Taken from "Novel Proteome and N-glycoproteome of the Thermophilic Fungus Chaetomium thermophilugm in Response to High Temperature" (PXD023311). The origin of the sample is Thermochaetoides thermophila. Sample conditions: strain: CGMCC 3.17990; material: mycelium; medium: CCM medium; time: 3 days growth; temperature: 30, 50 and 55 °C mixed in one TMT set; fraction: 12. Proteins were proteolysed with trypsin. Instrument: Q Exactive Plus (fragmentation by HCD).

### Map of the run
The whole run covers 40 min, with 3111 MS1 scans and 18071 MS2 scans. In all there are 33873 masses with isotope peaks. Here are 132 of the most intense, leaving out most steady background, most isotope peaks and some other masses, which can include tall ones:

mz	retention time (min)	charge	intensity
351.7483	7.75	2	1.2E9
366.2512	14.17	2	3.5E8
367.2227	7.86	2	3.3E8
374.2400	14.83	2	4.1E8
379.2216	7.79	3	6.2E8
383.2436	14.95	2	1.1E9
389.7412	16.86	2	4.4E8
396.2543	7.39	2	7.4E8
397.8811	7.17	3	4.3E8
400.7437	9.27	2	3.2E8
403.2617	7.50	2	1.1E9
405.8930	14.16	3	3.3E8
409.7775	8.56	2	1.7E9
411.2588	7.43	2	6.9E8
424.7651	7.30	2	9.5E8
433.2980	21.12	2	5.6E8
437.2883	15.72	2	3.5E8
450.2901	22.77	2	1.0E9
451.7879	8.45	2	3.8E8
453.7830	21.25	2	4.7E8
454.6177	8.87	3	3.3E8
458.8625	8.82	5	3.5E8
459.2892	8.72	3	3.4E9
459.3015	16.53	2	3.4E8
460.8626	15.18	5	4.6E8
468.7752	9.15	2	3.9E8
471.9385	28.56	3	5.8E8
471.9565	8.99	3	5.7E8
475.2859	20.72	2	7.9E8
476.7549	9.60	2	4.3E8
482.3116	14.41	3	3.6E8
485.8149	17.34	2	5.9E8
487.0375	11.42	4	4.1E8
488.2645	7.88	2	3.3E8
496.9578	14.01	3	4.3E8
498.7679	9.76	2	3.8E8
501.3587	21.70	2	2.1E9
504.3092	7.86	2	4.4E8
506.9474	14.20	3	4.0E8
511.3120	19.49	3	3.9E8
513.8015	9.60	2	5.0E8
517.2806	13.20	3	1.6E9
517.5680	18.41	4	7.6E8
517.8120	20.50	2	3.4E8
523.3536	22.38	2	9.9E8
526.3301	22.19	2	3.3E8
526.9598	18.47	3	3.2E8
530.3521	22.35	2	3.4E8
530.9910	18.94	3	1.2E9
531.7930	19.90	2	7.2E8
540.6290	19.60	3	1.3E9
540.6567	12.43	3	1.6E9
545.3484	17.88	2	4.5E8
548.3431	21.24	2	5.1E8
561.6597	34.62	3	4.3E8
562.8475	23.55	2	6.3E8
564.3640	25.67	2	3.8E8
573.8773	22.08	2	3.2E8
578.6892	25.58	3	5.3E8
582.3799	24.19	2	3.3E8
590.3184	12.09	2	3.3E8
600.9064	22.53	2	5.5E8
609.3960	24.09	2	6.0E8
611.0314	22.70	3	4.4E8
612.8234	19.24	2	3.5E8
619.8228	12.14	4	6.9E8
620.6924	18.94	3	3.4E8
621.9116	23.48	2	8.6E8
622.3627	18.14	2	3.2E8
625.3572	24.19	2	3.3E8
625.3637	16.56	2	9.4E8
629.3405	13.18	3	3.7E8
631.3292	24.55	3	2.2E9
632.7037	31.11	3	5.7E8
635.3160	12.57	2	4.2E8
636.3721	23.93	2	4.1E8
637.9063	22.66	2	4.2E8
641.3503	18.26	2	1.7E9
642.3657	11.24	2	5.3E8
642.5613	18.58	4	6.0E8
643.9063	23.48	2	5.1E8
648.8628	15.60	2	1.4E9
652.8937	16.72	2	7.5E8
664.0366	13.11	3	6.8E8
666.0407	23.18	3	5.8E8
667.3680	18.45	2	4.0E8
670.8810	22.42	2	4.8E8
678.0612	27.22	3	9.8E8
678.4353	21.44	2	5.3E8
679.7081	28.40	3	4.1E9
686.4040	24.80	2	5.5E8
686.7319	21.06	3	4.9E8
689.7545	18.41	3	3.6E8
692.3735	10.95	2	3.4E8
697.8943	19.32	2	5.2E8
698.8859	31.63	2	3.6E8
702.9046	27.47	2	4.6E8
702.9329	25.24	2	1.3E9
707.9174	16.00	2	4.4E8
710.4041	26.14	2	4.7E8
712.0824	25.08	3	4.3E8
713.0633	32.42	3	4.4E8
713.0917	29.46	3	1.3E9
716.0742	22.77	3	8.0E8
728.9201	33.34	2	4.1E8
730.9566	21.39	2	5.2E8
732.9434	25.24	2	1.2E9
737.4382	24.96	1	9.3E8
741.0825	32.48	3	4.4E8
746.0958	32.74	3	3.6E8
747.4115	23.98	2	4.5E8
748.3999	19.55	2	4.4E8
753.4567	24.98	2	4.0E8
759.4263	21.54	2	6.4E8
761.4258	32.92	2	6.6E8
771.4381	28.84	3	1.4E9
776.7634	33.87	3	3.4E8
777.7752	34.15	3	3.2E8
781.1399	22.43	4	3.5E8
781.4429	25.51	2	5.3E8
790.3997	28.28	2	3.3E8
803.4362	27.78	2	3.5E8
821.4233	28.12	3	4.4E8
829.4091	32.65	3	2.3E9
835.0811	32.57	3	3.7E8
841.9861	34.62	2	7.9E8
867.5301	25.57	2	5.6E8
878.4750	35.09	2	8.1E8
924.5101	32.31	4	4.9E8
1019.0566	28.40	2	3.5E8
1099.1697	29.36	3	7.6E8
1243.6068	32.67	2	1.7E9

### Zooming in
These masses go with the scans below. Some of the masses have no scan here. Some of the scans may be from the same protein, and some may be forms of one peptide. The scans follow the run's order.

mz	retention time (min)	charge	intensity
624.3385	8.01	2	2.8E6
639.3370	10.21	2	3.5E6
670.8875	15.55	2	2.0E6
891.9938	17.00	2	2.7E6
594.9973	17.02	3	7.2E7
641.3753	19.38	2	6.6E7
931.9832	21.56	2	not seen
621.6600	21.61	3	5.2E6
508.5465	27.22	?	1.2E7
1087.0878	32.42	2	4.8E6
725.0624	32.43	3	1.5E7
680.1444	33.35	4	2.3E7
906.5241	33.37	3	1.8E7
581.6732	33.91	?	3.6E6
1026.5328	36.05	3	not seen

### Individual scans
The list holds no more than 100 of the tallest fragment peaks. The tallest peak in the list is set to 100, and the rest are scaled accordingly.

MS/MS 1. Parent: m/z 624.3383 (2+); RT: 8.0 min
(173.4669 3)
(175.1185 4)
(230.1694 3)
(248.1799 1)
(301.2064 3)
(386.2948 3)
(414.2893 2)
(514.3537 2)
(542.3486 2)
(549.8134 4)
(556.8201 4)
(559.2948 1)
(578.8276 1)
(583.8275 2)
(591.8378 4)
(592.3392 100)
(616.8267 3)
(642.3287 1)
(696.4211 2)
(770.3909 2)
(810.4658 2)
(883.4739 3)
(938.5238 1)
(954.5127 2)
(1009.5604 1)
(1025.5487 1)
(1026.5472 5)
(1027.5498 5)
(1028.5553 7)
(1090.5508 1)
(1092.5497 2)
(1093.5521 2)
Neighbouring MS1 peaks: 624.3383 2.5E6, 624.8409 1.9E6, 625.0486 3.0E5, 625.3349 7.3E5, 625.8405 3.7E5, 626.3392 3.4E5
Assigned peaks:
175.1185: y1 +R
559.2948: y5
301.2064: b1 +[TMT6plex]-A
414.2893: b2 +I
542.3486: b3 +Q
642.3287: y6-CH4SO
770.3909: y7-CH4SO
883.4739: y8-CH4SO
696.4211: b5-CH4SO
810.4658: b6-CH4SO
938.5238: b7-CH4SO
1009.5604: b8-CH4SO
386.2948: a2
514.3537: a3
592.3392: p-CH4SO²⁺
230.1694: cleaved tag
Candidate peptides:
1. [TMT6plex]-AIQM[Oxidation]ANQAR [fairly high]

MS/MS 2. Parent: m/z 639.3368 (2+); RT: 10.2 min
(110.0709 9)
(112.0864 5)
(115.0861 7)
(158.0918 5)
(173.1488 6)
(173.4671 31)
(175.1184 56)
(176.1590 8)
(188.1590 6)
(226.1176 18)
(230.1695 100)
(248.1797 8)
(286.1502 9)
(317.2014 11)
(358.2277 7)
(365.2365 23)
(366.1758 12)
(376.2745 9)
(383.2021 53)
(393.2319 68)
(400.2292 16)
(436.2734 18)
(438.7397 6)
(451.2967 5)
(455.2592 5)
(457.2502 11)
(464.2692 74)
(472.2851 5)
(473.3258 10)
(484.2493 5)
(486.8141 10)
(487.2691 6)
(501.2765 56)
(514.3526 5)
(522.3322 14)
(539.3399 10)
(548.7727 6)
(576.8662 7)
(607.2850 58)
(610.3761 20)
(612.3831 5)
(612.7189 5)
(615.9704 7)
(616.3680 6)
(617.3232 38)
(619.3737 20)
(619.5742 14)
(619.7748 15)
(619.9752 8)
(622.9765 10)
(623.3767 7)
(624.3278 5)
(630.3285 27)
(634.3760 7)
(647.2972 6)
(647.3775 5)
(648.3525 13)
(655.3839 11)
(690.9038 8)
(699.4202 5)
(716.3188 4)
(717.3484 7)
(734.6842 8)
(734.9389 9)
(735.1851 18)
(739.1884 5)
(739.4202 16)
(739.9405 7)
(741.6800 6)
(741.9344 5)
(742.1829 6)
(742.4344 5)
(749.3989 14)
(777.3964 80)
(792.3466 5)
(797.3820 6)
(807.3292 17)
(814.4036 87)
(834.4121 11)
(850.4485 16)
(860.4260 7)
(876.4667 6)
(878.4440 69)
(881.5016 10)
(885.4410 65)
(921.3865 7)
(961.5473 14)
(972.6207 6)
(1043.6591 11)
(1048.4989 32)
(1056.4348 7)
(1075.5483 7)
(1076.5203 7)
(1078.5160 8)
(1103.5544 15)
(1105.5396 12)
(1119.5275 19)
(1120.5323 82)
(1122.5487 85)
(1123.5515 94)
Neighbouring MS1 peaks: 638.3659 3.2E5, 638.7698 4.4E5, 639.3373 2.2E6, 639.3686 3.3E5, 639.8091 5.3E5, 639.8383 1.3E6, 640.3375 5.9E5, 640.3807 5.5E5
Assigned peaks:
175.1184: y1 +R
400.2292: y3 +PQ
501.2765: y4 +T
717.3484: y6 +SE
814.4036: y7 +P
885.4410: y8 +A
393.2319: b1 +[TMT6plex]-Y
464.2692: b2 +A
648.3525: b4 +PS
777.3964: b5 +E
878.4440: b6 +T
1103.5544: b8 +PQ
158.0918: y1-NH3
286.1502: y2-NH3
383.2021: y3-NH3
484.2493: y4-NH3
797.3820: y7-NH3
860.4260: b6-H2O
365.2365: a1
436.2734: a2
749.3989: a5
850.4485: a6
112.0864: R-NH3 immonium
230.1695: cleaved tag
Candidate peptides:
1. [TMT6plex]-YAPSETPQR [high]

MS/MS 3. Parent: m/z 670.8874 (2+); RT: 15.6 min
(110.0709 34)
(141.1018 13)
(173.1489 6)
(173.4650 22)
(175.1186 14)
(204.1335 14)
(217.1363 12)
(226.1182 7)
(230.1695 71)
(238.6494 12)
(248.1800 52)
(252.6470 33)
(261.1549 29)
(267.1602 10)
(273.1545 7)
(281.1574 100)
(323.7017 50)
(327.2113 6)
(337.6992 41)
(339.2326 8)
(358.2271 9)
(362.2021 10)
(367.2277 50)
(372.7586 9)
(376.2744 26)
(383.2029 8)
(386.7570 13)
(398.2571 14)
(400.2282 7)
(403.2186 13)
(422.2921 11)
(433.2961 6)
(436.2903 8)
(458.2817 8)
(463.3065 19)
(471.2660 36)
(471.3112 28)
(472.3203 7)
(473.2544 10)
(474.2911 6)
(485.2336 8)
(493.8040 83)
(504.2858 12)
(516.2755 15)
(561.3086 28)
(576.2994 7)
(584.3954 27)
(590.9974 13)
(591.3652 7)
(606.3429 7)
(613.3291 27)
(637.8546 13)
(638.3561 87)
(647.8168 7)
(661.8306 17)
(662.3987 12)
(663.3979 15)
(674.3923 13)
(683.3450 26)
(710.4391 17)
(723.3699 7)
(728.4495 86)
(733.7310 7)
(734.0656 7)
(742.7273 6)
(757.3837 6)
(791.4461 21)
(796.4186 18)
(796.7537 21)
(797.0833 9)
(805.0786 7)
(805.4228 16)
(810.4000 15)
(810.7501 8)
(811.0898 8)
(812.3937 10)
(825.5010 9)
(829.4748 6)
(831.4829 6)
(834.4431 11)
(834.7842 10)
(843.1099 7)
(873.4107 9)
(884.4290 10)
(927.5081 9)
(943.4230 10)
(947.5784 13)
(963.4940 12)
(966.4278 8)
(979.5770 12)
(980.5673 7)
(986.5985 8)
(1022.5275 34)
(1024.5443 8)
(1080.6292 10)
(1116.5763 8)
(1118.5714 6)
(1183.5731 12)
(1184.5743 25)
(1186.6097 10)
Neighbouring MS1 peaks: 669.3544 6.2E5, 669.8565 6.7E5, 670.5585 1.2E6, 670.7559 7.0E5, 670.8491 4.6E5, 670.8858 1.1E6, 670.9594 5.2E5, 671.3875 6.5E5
Assigned peaks: -
Candidate peptides: no confident match
Seems to contain ions of: [TMT6plex]-K[TMT6plex]NAVDPLEPDAPGAR (3+), giving y1 175.1186, y4 400.2282, y5 471.2660, y7 683.3450, y8 812.3937, b5 986.5985, y10 1022.5275

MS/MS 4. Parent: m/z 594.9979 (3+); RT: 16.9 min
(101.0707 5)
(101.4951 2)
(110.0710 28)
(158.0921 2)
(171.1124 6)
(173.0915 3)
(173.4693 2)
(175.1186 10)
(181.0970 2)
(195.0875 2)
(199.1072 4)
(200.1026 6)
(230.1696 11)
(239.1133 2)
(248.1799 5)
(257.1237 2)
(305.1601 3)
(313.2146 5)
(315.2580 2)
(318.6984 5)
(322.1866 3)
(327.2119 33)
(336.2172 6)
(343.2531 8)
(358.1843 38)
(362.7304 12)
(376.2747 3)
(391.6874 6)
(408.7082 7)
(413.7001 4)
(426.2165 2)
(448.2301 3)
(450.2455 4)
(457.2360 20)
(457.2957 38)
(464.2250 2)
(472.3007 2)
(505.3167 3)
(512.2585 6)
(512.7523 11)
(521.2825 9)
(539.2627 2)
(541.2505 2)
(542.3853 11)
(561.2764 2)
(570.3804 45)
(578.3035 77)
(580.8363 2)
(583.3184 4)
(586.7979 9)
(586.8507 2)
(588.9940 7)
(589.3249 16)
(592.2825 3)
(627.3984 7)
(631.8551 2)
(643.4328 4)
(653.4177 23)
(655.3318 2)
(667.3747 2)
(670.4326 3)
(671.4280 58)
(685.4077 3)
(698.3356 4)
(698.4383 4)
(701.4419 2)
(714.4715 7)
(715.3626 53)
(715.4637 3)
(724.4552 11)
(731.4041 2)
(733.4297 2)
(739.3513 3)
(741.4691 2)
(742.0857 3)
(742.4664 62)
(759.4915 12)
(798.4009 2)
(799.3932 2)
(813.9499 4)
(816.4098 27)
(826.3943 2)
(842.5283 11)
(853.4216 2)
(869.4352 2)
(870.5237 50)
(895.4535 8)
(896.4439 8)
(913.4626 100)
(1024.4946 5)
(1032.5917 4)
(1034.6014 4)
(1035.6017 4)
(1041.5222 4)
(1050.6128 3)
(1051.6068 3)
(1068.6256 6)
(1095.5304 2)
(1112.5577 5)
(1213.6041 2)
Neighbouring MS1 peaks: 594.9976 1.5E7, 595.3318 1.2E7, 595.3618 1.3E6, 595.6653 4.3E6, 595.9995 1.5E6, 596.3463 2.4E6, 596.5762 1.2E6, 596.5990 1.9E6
Assigned peaks:
175.1186: y1 +R
322.1866: y2 +F
450.2455: y3 +Q
521.2825: y4 +A
578.3035: y5 +G
715.3626: y6 +H
358.1843: y6²⁺
816.4098: y7 +T
408.7082: y7²⁺
913.4626: y8 +P
457.2360: y8²⁺
1041.5222: y9 +Q
1112.5577: y10 +A
1213.6041: y11 +T
343.2531: b1 +[TMT6plex]-L
457.2957: b2 +N
570.3804: b3 +L
671.4280: b4 +T
742.4664: b5 +A
870.5237: b6 +Q
1068.6256: b8 +PT
631.8551: b10²⁺ +HG
667.3747: b11²⁺ +A
731.4041: b12²⁺ +Q
158.0921: y1-NH3
305.1601: y2-NH3
561.2764: y5-NH3
698.3356: y6-NH3
798.4009: y7-H2O
895.4535: y8-H2O
896.4439: y8-NH3
448.2301: y8-H2O²⁺
1024.4946: y9-NH3
512.2585: y9-H2O²⁺
512.7523: y9-NH3²⁺
1095.5304: y10-NH3
655.3318: y12-NH3²⁺
653.4177: b4-H2O
724.4552: b5-H2O
1050.6128: b8-H2O
1051.6068: b8-NH3
315.2580: a1
542.3853: a3
643.4328: a4
714.4715: a5
842.5283: a6
588.9940: p-H2O³⁺
589.3249: p-NH3³⁺
171.1124: PT-CO internal
173.0915: TA internal
181.0970: PT-H2O internal
195.0875: HG internal
199.1072: PT internal
200.1026: AQ internal
239.1133: TH internal
257.1237: GAQ internal
464.2250: QPTH internal
592.2825: PTHGAQ internal
101.0707: Q immonium
110.0710: H immonium
230.1696: cleaved tag
Candidate peptides:
1. [TMT6plex]-LNLTAQPTHGAQFR [high]

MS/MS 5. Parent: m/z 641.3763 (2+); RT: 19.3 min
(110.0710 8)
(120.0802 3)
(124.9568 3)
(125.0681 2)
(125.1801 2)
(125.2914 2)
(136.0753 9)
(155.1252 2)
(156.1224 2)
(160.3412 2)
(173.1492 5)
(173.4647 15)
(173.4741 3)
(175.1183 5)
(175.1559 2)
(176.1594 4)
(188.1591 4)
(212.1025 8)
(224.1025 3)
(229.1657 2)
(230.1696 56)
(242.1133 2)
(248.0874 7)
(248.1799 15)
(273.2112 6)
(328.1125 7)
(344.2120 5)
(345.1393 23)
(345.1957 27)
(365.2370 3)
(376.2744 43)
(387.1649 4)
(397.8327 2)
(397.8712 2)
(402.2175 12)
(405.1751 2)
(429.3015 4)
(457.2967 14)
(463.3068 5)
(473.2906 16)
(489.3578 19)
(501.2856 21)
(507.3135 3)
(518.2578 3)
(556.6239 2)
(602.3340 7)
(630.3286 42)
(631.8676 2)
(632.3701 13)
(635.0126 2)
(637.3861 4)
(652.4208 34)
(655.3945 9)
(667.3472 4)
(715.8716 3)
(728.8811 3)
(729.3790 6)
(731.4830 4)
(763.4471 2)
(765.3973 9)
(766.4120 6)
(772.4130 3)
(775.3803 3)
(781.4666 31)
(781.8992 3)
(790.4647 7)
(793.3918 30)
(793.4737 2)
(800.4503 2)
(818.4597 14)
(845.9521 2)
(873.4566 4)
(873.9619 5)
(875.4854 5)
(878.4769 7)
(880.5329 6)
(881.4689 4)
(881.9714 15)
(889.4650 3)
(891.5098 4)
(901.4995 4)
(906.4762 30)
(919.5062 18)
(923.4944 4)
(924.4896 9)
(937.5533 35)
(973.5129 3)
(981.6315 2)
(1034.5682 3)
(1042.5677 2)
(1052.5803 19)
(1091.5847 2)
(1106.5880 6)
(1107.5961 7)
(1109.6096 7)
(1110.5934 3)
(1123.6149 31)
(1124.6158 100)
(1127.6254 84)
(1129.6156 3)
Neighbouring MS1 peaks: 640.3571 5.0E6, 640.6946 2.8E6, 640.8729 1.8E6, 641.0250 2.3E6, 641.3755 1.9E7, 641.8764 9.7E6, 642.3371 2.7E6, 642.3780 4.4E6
Assigned peaks:
376.2744: y1 +K[TMT6plex]
489.3578: y2 +L
652.4208: y3 +Y
781.4666: y4 +E
880.5329: y5 +V
937.5533: y6 +G
345.1957: b1 +[TMT6plex]-N[Deamidated]
402.2175: b2 +G
501.2856: b3 +V
630.3286: b4 +E
793.3918: b5 +Y
906.4762: b6 +L
763.4471: y4-H2O
775.3803: b5-H2O
473.2906: a3
602.3340: a4
765.3973: a5
878.4769: a6
632.3701: p-H2O²⁺
136.0753: Y immonium
230.1696: cleaved tag
Candidate peptides:
1. [TMT6plex]-N[Deamidated]GVEYLK[TMT6plex] [high]

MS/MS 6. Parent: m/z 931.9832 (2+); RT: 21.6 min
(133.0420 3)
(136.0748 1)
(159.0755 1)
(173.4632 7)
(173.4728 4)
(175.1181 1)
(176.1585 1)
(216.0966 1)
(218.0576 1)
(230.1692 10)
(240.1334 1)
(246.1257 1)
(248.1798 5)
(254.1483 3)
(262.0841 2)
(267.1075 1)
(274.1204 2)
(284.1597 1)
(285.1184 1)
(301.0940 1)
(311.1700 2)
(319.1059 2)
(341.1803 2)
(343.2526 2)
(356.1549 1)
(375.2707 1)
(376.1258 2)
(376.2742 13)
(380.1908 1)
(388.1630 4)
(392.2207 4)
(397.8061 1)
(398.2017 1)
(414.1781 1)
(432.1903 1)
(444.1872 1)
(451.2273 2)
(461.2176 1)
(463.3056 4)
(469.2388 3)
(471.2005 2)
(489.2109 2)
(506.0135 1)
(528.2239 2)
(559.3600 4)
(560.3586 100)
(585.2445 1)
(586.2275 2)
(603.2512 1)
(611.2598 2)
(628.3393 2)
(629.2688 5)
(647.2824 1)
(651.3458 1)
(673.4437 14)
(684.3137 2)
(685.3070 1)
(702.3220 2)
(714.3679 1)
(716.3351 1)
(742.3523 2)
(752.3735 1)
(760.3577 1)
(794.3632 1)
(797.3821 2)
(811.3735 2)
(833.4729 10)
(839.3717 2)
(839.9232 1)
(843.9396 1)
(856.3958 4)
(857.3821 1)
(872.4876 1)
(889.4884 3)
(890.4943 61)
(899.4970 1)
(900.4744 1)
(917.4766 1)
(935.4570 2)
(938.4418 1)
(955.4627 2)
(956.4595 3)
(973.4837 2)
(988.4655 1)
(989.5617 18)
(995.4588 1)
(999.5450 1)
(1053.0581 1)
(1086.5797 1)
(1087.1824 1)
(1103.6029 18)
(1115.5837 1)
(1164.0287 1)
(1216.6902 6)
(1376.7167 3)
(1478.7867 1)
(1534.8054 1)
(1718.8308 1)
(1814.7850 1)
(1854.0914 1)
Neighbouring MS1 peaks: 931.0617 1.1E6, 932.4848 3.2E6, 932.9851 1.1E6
Assigned peaks:
376.2742: y1 +K[TMT6plex]
463.3056: y2 +S
560.3586: y3 +P
673.4437: y4 +I
833.4729: y5 +C[Carbamidomethyl]
890.4943: y6 +G
989.5617: y7 +V
1103.6029: y8 +N
1216.6902: y9 +L
1376.7167: y10 +C[Carbamidomethyl]
159.0755: b2 +GT
647.2824: b7
760.3577: b8 +L
872.4876: y6-H2O
1086.5797: y8-NH3
843.9396: y14-H2O²⁺
254.1483: b3-H2O
311.1700: b4-H2O
469.2388: b6-H2O
629.2688: b7-H2O
742.3523: b8-H2O
856.3958: b9-H2O
857.3821: b9-NH3
955.4627: b10-H2O
216.0966: GGT internal
218.0576: GC[Carbamidomethyl] internal
246.1257: C[Carbamidomethyl]L-CO internal
262.0841: TC[Carbamidomethyl] internal
274.1204: C[Carbamidomethyl]L internal
301.0940: GTC[Carbamidomethyl]-H2O internal
319.1059: GTC[Carbamidomethyl] internal
376.1258: GGTC[Carbamidomethyl] internal
388.1630: C[Carbamidomethyl]LN internal
432.1903: GTC[Carbamidomethyl]L internal
489.2109: TC[Carbamidomethyl]LN internal
133.0420: C(cam) immonium
230.1692: cleaved tag
956.4595: b10-H2O+i
Candidate peptides:
1. GTLGGTC[Carbamidomethyl]LNVGC[Carbamidomethyl]IPSK[TMT6plex] [high]

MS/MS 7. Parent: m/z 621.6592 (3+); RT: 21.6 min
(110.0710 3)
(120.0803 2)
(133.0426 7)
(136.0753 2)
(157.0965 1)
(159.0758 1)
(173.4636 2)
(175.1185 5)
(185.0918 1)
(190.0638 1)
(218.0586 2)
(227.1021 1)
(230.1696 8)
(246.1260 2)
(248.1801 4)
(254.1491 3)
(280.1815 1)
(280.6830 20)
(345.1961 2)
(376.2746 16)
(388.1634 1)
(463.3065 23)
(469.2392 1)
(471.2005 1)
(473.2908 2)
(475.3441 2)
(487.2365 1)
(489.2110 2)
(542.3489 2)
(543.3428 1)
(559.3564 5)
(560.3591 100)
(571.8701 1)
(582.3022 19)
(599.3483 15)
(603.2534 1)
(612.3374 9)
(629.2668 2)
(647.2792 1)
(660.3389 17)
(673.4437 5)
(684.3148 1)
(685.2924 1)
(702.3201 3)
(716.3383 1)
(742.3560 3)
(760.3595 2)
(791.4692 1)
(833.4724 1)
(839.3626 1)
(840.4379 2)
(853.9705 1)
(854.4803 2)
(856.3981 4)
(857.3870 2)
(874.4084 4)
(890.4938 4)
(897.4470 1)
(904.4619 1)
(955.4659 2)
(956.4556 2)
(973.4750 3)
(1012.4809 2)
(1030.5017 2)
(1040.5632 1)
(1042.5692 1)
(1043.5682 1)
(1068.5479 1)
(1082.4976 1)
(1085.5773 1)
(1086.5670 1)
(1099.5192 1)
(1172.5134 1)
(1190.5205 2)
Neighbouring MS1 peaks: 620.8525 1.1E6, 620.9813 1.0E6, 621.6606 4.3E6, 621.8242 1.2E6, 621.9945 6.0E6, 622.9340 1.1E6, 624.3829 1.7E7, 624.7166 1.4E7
The same neutral mass as scan 6, in a different charge state and at about the same time. The peaks in common include that scan's b7, b8, y1, y2, y3, y4, y5 and y6.
Assigned peaks:
376.2746: y1 +K[TMT6plex]
463.3065: y2 +S
560.3591: y3 +P
280.6830: y3²⁺
673.4437: y4 +I
833.4724: y5 +C[Carbamidomethyl]
890.4938: y6 +G
159.0758: b2 +GT
647.2792: b7
760.3595: b8 +L
874.4084: b9 +N
973.4750: b10 +V
1030.5017: b11 +G
1190.5205: b12 +C[Carbamidomethyl]
542.3489: y3-H2O
254.1491: b3-H2O
469.2392: b6-H2O
629.2668: b7-H2O
742.3560: b8-H2O
856.3981: b9-H2O
857.3870: b9-NH3
955.4659: b10-H2O
956.4556: b10-NH3
1012.4809: b11-H2O
1172.5134: b12-H2O
157.0965: VG internal
185.0918: PS internal
190.0638: GC[Carbamidomethyl]-CO internal
218.0586: GC[Carbamidomethyl] internal
388.1634: C[Carbamidomethyl]LN internal
489.2110: TC[Carbamidomethyl]LN internal
133.0426: C(cam) immonium
230.1696: cleaved tag
Candidate peptides:
1. GTLGGTC[Carbamidomethyl]LNVGC[Carbamidomethyl]IPSK[TMT6plex] [high]

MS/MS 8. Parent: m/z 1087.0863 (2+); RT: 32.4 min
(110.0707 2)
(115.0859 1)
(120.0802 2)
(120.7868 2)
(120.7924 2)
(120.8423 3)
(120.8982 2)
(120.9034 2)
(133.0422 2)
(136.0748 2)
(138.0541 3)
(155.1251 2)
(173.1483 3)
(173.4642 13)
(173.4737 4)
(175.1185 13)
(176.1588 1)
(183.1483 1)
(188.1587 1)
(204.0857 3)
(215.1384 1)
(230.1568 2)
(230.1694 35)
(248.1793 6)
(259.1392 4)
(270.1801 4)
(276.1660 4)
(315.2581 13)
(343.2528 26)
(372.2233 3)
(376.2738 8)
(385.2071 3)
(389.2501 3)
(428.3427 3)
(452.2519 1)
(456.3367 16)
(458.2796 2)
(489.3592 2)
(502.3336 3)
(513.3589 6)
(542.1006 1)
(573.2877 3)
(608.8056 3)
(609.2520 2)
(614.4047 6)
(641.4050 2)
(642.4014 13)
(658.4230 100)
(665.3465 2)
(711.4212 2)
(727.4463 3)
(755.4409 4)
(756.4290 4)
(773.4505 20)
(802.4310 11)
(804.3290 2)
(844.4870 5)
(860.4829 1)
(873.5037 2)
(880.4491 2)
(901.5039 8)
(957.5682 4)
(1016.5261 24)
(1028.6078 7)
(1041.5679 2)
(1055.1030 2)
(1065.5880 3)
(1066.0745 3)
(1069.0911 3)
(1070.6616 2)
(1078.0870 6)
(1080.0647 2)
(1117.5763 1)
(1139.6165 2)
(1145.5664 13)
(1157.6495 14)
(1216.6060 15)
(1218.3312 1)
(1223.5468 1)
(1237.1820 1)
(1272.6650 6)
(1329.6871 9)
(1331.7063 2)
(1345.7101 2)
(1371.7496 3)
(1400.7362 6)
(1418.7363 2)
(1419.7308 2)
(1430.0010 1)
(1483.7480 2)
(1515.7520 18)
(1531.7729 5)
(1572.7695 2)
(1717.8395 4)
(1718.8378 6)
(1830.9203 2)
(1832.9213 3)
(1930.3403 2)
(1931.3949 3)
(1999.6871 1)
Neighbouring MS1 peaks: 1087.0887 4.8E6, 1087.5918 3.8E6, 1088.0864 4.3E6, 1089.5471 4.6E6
Assigned peaks:
175.1185: y1 +R
276.1660: y2 +T
389.2501: y3 +I
502.3336: y4 +L
658.4230: y6 +GV
773.4505: y7 +N[Deamidated]
844.4870: y8 +A
957.5682: y9 +L
1028.6078: y10 +A
1157.6495: y11 +E
1272.6650: y12 +D
1371.7496: y13 +V
1531.7729: y14 +C[Carbamidomethyl]
1717.8395: y16 +GE
1830.9203: y17 +L
343.2528: b1 +[TMT6plex]-L
456.3367: b2 +L
513.3589: b3 +G
642.4014: b4 +E
802.4310: b5 +C[Carbamidomethyl]
901.5039: b6 +V
1016.5261: b7 +D
1145.5664: b8 +E
1216.6060: b9 +A
1329.6871: b10 +L
1400.7362: b11 +A
1515.7520: b12 +N[Deamidated]
1572.7695: b13 +G
259.1392: y2-NH3
372.2233: y3-NH3
755.4409: y7-H2O
756.4290: y7-NH3
315.2581: a1
428.3427: a2
614.4047: a4
873.5037: a6
1117.5763: a8
1078.0870: p-H2O²⁺
215.1384: IT internal
270.1801: GVL internal
385.2071: EALA internal
133.0422: C(cam) immonium
230.1694: cleaved tag
1718.8378: y16+i
Candidate peptides:
1. [TMT6plex]-LLGEC[Carbamidomethyl]VDEALAN[Deamidated]GVLITR [high]

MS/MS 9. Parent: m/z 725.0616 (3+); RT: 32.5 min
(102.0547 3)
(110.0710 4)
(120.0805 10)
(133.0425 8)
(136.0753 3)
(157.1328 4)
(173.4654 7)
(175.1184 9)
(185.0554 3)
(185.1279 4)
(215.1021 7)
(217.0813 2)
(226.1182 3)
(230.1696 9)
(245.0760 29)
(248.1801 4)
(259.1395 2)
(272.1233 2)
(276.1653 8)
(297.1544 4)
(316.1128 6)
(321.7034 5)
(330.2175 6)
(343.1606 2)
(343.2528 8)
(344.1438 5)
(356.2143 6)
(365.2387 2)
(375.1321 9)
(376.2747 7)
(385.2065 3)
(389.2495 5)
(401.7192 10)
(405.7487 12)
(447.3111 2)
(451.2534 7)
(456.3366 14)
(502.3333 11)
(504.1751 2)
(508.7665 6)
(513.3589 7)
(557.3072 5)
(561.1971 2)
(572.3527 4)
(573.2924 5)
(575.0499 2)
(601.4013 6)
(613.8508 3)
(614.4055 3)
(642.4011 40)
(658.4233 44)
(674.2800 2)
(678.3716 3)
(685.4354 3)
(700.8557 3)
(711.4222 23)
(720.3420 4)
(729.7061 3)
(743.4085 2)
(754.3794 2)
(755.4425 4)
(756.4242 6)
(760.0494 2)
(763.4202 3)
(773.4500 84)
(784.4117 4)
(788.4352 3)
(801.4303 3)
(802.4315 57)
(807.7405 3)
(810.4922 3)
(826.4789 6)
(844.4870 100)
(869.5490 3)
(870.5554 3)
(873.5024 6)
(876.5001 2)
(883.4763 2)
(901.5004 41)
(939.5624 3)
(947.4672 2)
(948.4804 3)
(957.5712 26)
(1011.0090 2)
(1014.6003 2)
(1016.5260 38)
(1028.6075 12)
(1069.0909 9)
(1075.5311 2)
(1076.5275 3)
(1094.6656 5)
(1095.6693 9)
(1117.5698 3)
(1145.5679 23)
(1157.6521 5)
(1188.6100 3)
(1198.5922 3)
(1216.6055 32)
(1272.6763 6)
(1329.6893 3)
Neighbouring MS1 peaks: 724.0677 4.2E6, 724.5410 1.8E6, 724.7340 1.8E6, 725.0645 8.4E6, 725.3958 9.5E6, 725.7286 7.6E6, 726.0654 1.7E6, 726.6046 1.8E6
The same neutral mass as scan 8, in a different charge state and at about the same time. Shared peaks include that scan's y4, y6, y7, y8, y9, y10, y11 and y12.
Assigned peaks:
175.1184: y1 +R
276.1653: y2 +T
389.2495: y3 +I
502.3333: y4 +L
601.4013: y5 +V
658.4233: y6 +G
773.4500: y7 +N[Deamidated]
844.4870: y8 +A
957.5712: y9 +L
1028.6075: y10 +A
1157.6521: y11 +E
1272.6763: y12 +D
343.2528: b1 +[TMT6plex]-L
456.3366: b2 +L
513.3589: b3 +G
642.4011: b4 +E
802.4315: b5 +C[Carbamidomethyl]
901.5004: b6 +V
1016.5260: b7 +D
1145.5679: b8 +E
1216.6055: b9 +A
1329.6893: b10 +L
259.1395: y2-NH3
755.4425: y7-H2O
756.4242: y7-NH3
826.4789: y8-H2O
939.5624: y9-H2O
1198.5922: b9-H2O
614.4055: a4
873.5024: a6
1117.5698: a8
1188.6100: a9
157.1328: AL-CO internal
185.1279: AL internal
215.1021: VD internal
217.0813: DE-CO internal
245.0760: DE internal
272.1233: N[Deamidated]GV internal
316.1128: DEA internal
343.1606: AN[Deamidated]GV internal
344.1438: VDE internal
375.1321: C[Carbamidomethyl]VD internal
385.2065: EALA internal
504.1751: EC[Carbamidomethyl]VD internal
102.0547: E immonium
133.0425: C(cam) immonium
230.1696: cleaved tag
Candidate peptides:
1. [TMT6plex]-LLGEC[Carbamidomethyl]VDEALAN[Deamidated]GVLITR [high]

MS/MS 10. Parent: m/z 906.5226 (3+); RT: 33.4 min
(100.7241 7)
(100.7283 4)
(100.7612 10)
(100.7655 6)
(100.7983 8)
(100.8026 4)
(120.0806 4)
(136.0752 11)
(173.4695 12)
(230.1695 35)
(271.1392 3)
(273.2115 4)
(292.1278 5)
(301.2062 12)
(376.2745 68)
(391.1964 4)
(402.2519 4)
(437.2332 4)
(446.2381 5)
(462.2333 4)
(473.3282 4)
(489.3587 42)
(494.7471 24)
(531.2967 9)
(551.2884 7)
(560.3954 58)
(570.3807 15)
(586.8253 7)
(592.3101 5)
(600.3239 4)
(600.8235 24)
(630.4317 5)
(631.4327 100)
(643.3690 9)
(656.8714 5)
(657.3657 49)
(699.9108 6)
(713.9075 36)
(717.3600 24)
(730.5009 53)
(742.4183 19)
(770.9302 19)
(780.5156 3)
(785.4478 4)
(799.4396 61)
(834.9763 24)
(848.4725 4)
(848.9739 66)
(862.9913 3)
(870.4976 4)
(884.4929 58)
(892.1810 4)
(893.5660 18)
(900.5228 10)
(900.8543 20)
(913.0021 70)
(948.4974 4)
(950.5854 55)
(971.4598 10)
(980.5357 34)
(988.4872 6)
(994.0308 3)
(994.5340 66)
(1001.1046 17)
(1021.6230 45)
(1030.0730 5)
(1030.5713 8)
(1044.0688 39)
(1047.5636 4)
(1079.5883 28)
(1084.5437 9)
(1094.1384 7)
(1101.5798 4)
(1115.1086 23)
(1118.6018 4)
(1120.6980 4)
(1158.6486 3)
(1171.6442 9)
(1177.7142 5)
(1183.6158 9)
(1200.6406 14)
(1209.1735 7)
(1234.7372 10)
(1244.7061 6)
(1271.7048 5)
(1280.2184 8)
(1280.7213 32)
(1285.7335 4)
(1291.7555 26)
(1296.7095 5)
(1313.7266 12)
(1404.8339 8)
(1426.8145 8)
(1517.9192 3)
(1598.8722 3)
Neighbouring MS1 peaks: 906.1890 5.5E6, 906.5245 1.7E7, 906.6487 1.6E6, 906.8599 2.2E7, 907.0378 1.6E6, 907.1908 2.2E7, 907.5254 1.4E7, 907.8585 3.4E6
Assigned peaks:
376.2745: y1 +K[TMT6plex]
489.3587: y2 +I
560.3954: y3 +A
631.4327: y4 +A
730.5009: y5 +V
893.5660: y6 +Y
950.5854: y7 +G
1021.6230: y8 +A
1120.6980: y9 +V
1177.7142: y10 +G
1234.7372: y11 +G
1291.7555: y12 +G
1404.8339: y13 +I
1517.9192: y14 +I
1001.1046: y18²⁺
1094.1384: y20²⁺ +AD
1158.6486: y21²⁺ +E
1209.1735: y22²⁺ +T
301.2062: b1 +[TMT6plex]-A
402.2519: b2 +T
531.2967: b3 +E
717.3600: b5 +AD
437.2332: b6²⁺ +R
988.4872: b7 +D
494.7471: b7²⁺
1101.5798: b8 +L
551.2884: b8²⁺
1200.6406: b9 +V
600.8235: b9²⁺
1313.7266: b10 +I
657.3657: b10²⁺
1426.8145: b11 +I
713.9075: b11²⁺
742.4183: b12²⁺ +G
770.9302: b13²⁺ +G
799.4396: b14²⁺ +G
848.9739: b15²⁺ +V
884.4929: b16²⁺ +A
913.0021: b17²⁺ +G
994.5340: b18²⁺ +Y
1044.0688: b19²⁺ +V
1079.5883: b20²⁺ +A
1115.1086: b21²⁺ +A
1171.6442: b22²⁺ +I
971.4598: b7-NH3
1084.5437: b8-NH3
1183.6158: b9-NH3
592.3101: b9-NH3²⁺
273.2115: a1
1285.7335: a10
900.5228: p-H2O³⁺
900.8543: p-NH3³⁺
271.1392: GGGV internal
292.1278: AGY internal
391.1964: VAGY internal
136.0752: Y immonium
230.1695: cleaved tag
Candidate peptides:
1. [TMT6plex]-ATEADRDLVIIGGGVAGYVAAIK[TMT6plex] [high]

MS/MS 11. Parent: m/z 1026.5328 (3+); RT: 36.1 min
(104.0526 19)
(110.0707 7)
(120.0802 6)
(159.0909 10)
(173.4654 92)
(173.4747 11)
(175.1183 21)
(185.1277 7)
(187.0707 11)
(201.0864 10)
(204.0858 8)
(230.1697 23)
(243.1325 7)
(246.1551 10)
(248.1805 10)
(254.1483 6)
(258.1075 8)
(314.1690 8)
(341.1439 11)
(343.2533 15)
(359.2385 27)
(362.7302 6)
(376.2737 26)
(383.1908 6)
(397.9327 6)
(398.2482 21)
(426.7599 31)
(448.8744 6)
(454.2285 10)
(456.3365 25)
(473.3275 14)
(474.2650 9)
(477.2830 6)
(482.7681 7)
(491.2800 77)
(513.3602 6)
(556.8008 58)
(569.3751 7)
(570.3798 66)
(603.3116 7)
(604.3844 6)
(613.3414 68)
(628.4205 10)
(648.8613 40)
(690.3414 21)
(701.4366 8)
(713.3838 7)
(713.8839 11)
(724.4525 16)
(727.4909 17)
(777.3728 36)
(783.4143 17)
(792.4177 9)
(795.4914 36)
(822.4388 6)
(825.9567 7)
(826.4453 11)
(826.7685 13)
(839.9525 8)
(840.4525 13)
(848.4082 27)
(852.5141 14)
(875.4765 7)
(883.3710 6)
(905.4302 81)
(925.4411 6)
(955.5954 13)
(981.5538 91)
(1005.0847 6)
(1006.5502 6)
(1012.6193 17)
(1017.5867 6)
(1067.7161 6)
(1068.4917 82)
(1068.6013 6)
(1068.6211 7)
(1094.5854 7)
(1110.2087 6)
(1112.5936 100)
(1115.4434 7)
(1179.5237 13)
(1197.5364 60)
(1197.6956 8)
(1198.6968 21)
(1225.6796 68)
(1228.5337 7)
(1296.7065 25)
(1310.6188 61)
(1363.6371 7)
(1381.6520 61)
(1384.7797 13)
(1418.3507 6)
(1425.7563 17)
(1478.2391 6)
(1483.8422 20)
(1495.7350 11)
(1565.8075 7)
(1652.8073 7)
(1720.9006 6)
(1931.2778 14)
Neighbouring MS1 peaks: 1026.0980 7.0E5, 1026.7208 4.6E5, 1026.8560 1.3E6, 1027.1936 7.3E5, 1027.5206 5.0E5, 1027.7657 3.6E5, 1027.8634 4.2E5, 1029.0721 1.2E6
Assigned peaks:
175.1183: y1 +R
246.1551: y2 +A
359.2385: y3 +I
474.2650: y4 +D
603.3116: y5 +E
690.3414: y6 +S
777.3728: y7 +S
848.4082: y8 +A
905.4302: y9 +G
1068.4917: y10 +Y
1197.5364: y11 +E
1310.6188: y12 +L
1381.6520: y13 +A
1652.8073: y16 +GTL
343.2533: b1 +[TMT6plex]-I
456.3365: b2 +I
513.3602: b3 +G
724.4525: b5 +PN
795.4914: b6 +A
852.5141: b7 +G
981.5538: b8 +E
1112.5936: b9 +M
1225.6796: b10 +I
1296.7065: b11 +A
1425.7563: b12 +E
1179.5237: y11-H2O
1363.6371: y13-H2O
1094.5854: b9-H2O
1565.8075: b14-H2O
185.1277: IA internal
187.0707: GE internal
201.0864: AE internal
243.1325: LE internal
258.1075: AGE internal
314.1690: IAE internal
104.0526: M immonium
230.1697: cleaved tag
Candidate peptides:
1. [TMT6plex]-IIGPNAGEMIAEGTLALEYGASSEDIAR [fairly high]

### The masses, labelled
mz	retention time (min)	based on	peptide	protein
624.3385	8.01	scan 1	[TMT6plex]-AIQM[Oxidation]ANQAR	Coatomer subunit delta (G0S6I4)
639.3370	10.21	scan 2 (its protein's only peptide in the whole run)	[TMT6plex]-YAPSETPQR	rRNA adenine N(6)-methyltransferase (G0SB69) (rests on one peptide)
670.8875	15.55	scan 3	unlabelled	-
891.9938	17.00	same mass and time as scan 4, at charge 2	[TMT6plex]-LNLTAQPTHGAQFR	Coatomer subunit delta (G0S6I4)
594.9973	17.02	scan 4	[TMT6plex]-LNLTAQPTHGAQFR	Coatomer subunit delta (G0S6I4)
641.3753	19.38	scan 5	[TMT6plex]-N[Deamidated]GVEYLK[TMT6plex]	CTHT_0048590
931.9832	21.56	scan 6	GTLGGTC[Carbamidomethyl]LNVGC[Carbamidomethyl]IPSK[TMT6plex]	CTHT_0048590
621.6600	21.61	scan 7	GTLGGTC[Carbamidomethyl]LNVGC[Carbamidomethyl]IPSK[TMT6plex]	CTHT_0048590
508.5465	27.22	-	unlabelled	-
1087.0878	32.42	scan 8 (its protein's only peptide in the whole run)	[TMT6plex]-LLGEC[Carbamidomethyl]VDEALAN[Deamidated]GVLITR	serine C-palmitoyltransferase (G0S2L1) (rests on one peptide)
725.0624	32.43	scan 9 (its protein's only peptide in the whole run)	[TMT6plex]-LLGEC[Carbamidomethyl]VDEALAN[Deamidated]GVLITR	serine C-palmitoyltransferase (G0S2L1) (rests on one peptide)
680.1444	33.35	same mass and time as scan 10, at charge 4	[TMT6plex]-ATEADRDLVIIGGGVAGYVAAIK[TMT6plex]	CTHT_0048590
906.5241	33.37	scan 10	[TMT6plex]-ATEADRDLVIIGGGVAGYVAAIK[TMT6plex]	CTHT_0048590
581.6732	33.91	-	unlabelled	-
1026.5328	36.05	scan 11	[TMT6plex]-IIGPNAGEMIAEGTLALEYGASSEDIAR	CTHT_0048590

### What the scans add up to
- Scans 1 and 4: 2 peptides of Coatomer subunit delta (CTHT_0026330, G0S6I4, Chaetomium thermophilum). These scans cover residues 317-330 and 345-353 of its 513 residues.
- Scans 5, 6, 7, 10 and 11: 4 peptides of Dihydrolipoamide dehydrogenase (CTHT_0048590, G0SB20, Chaetomium thermophilum). These scans cover residues 35-57, 72-87, 142-148 and 451-478 of its 504 residues.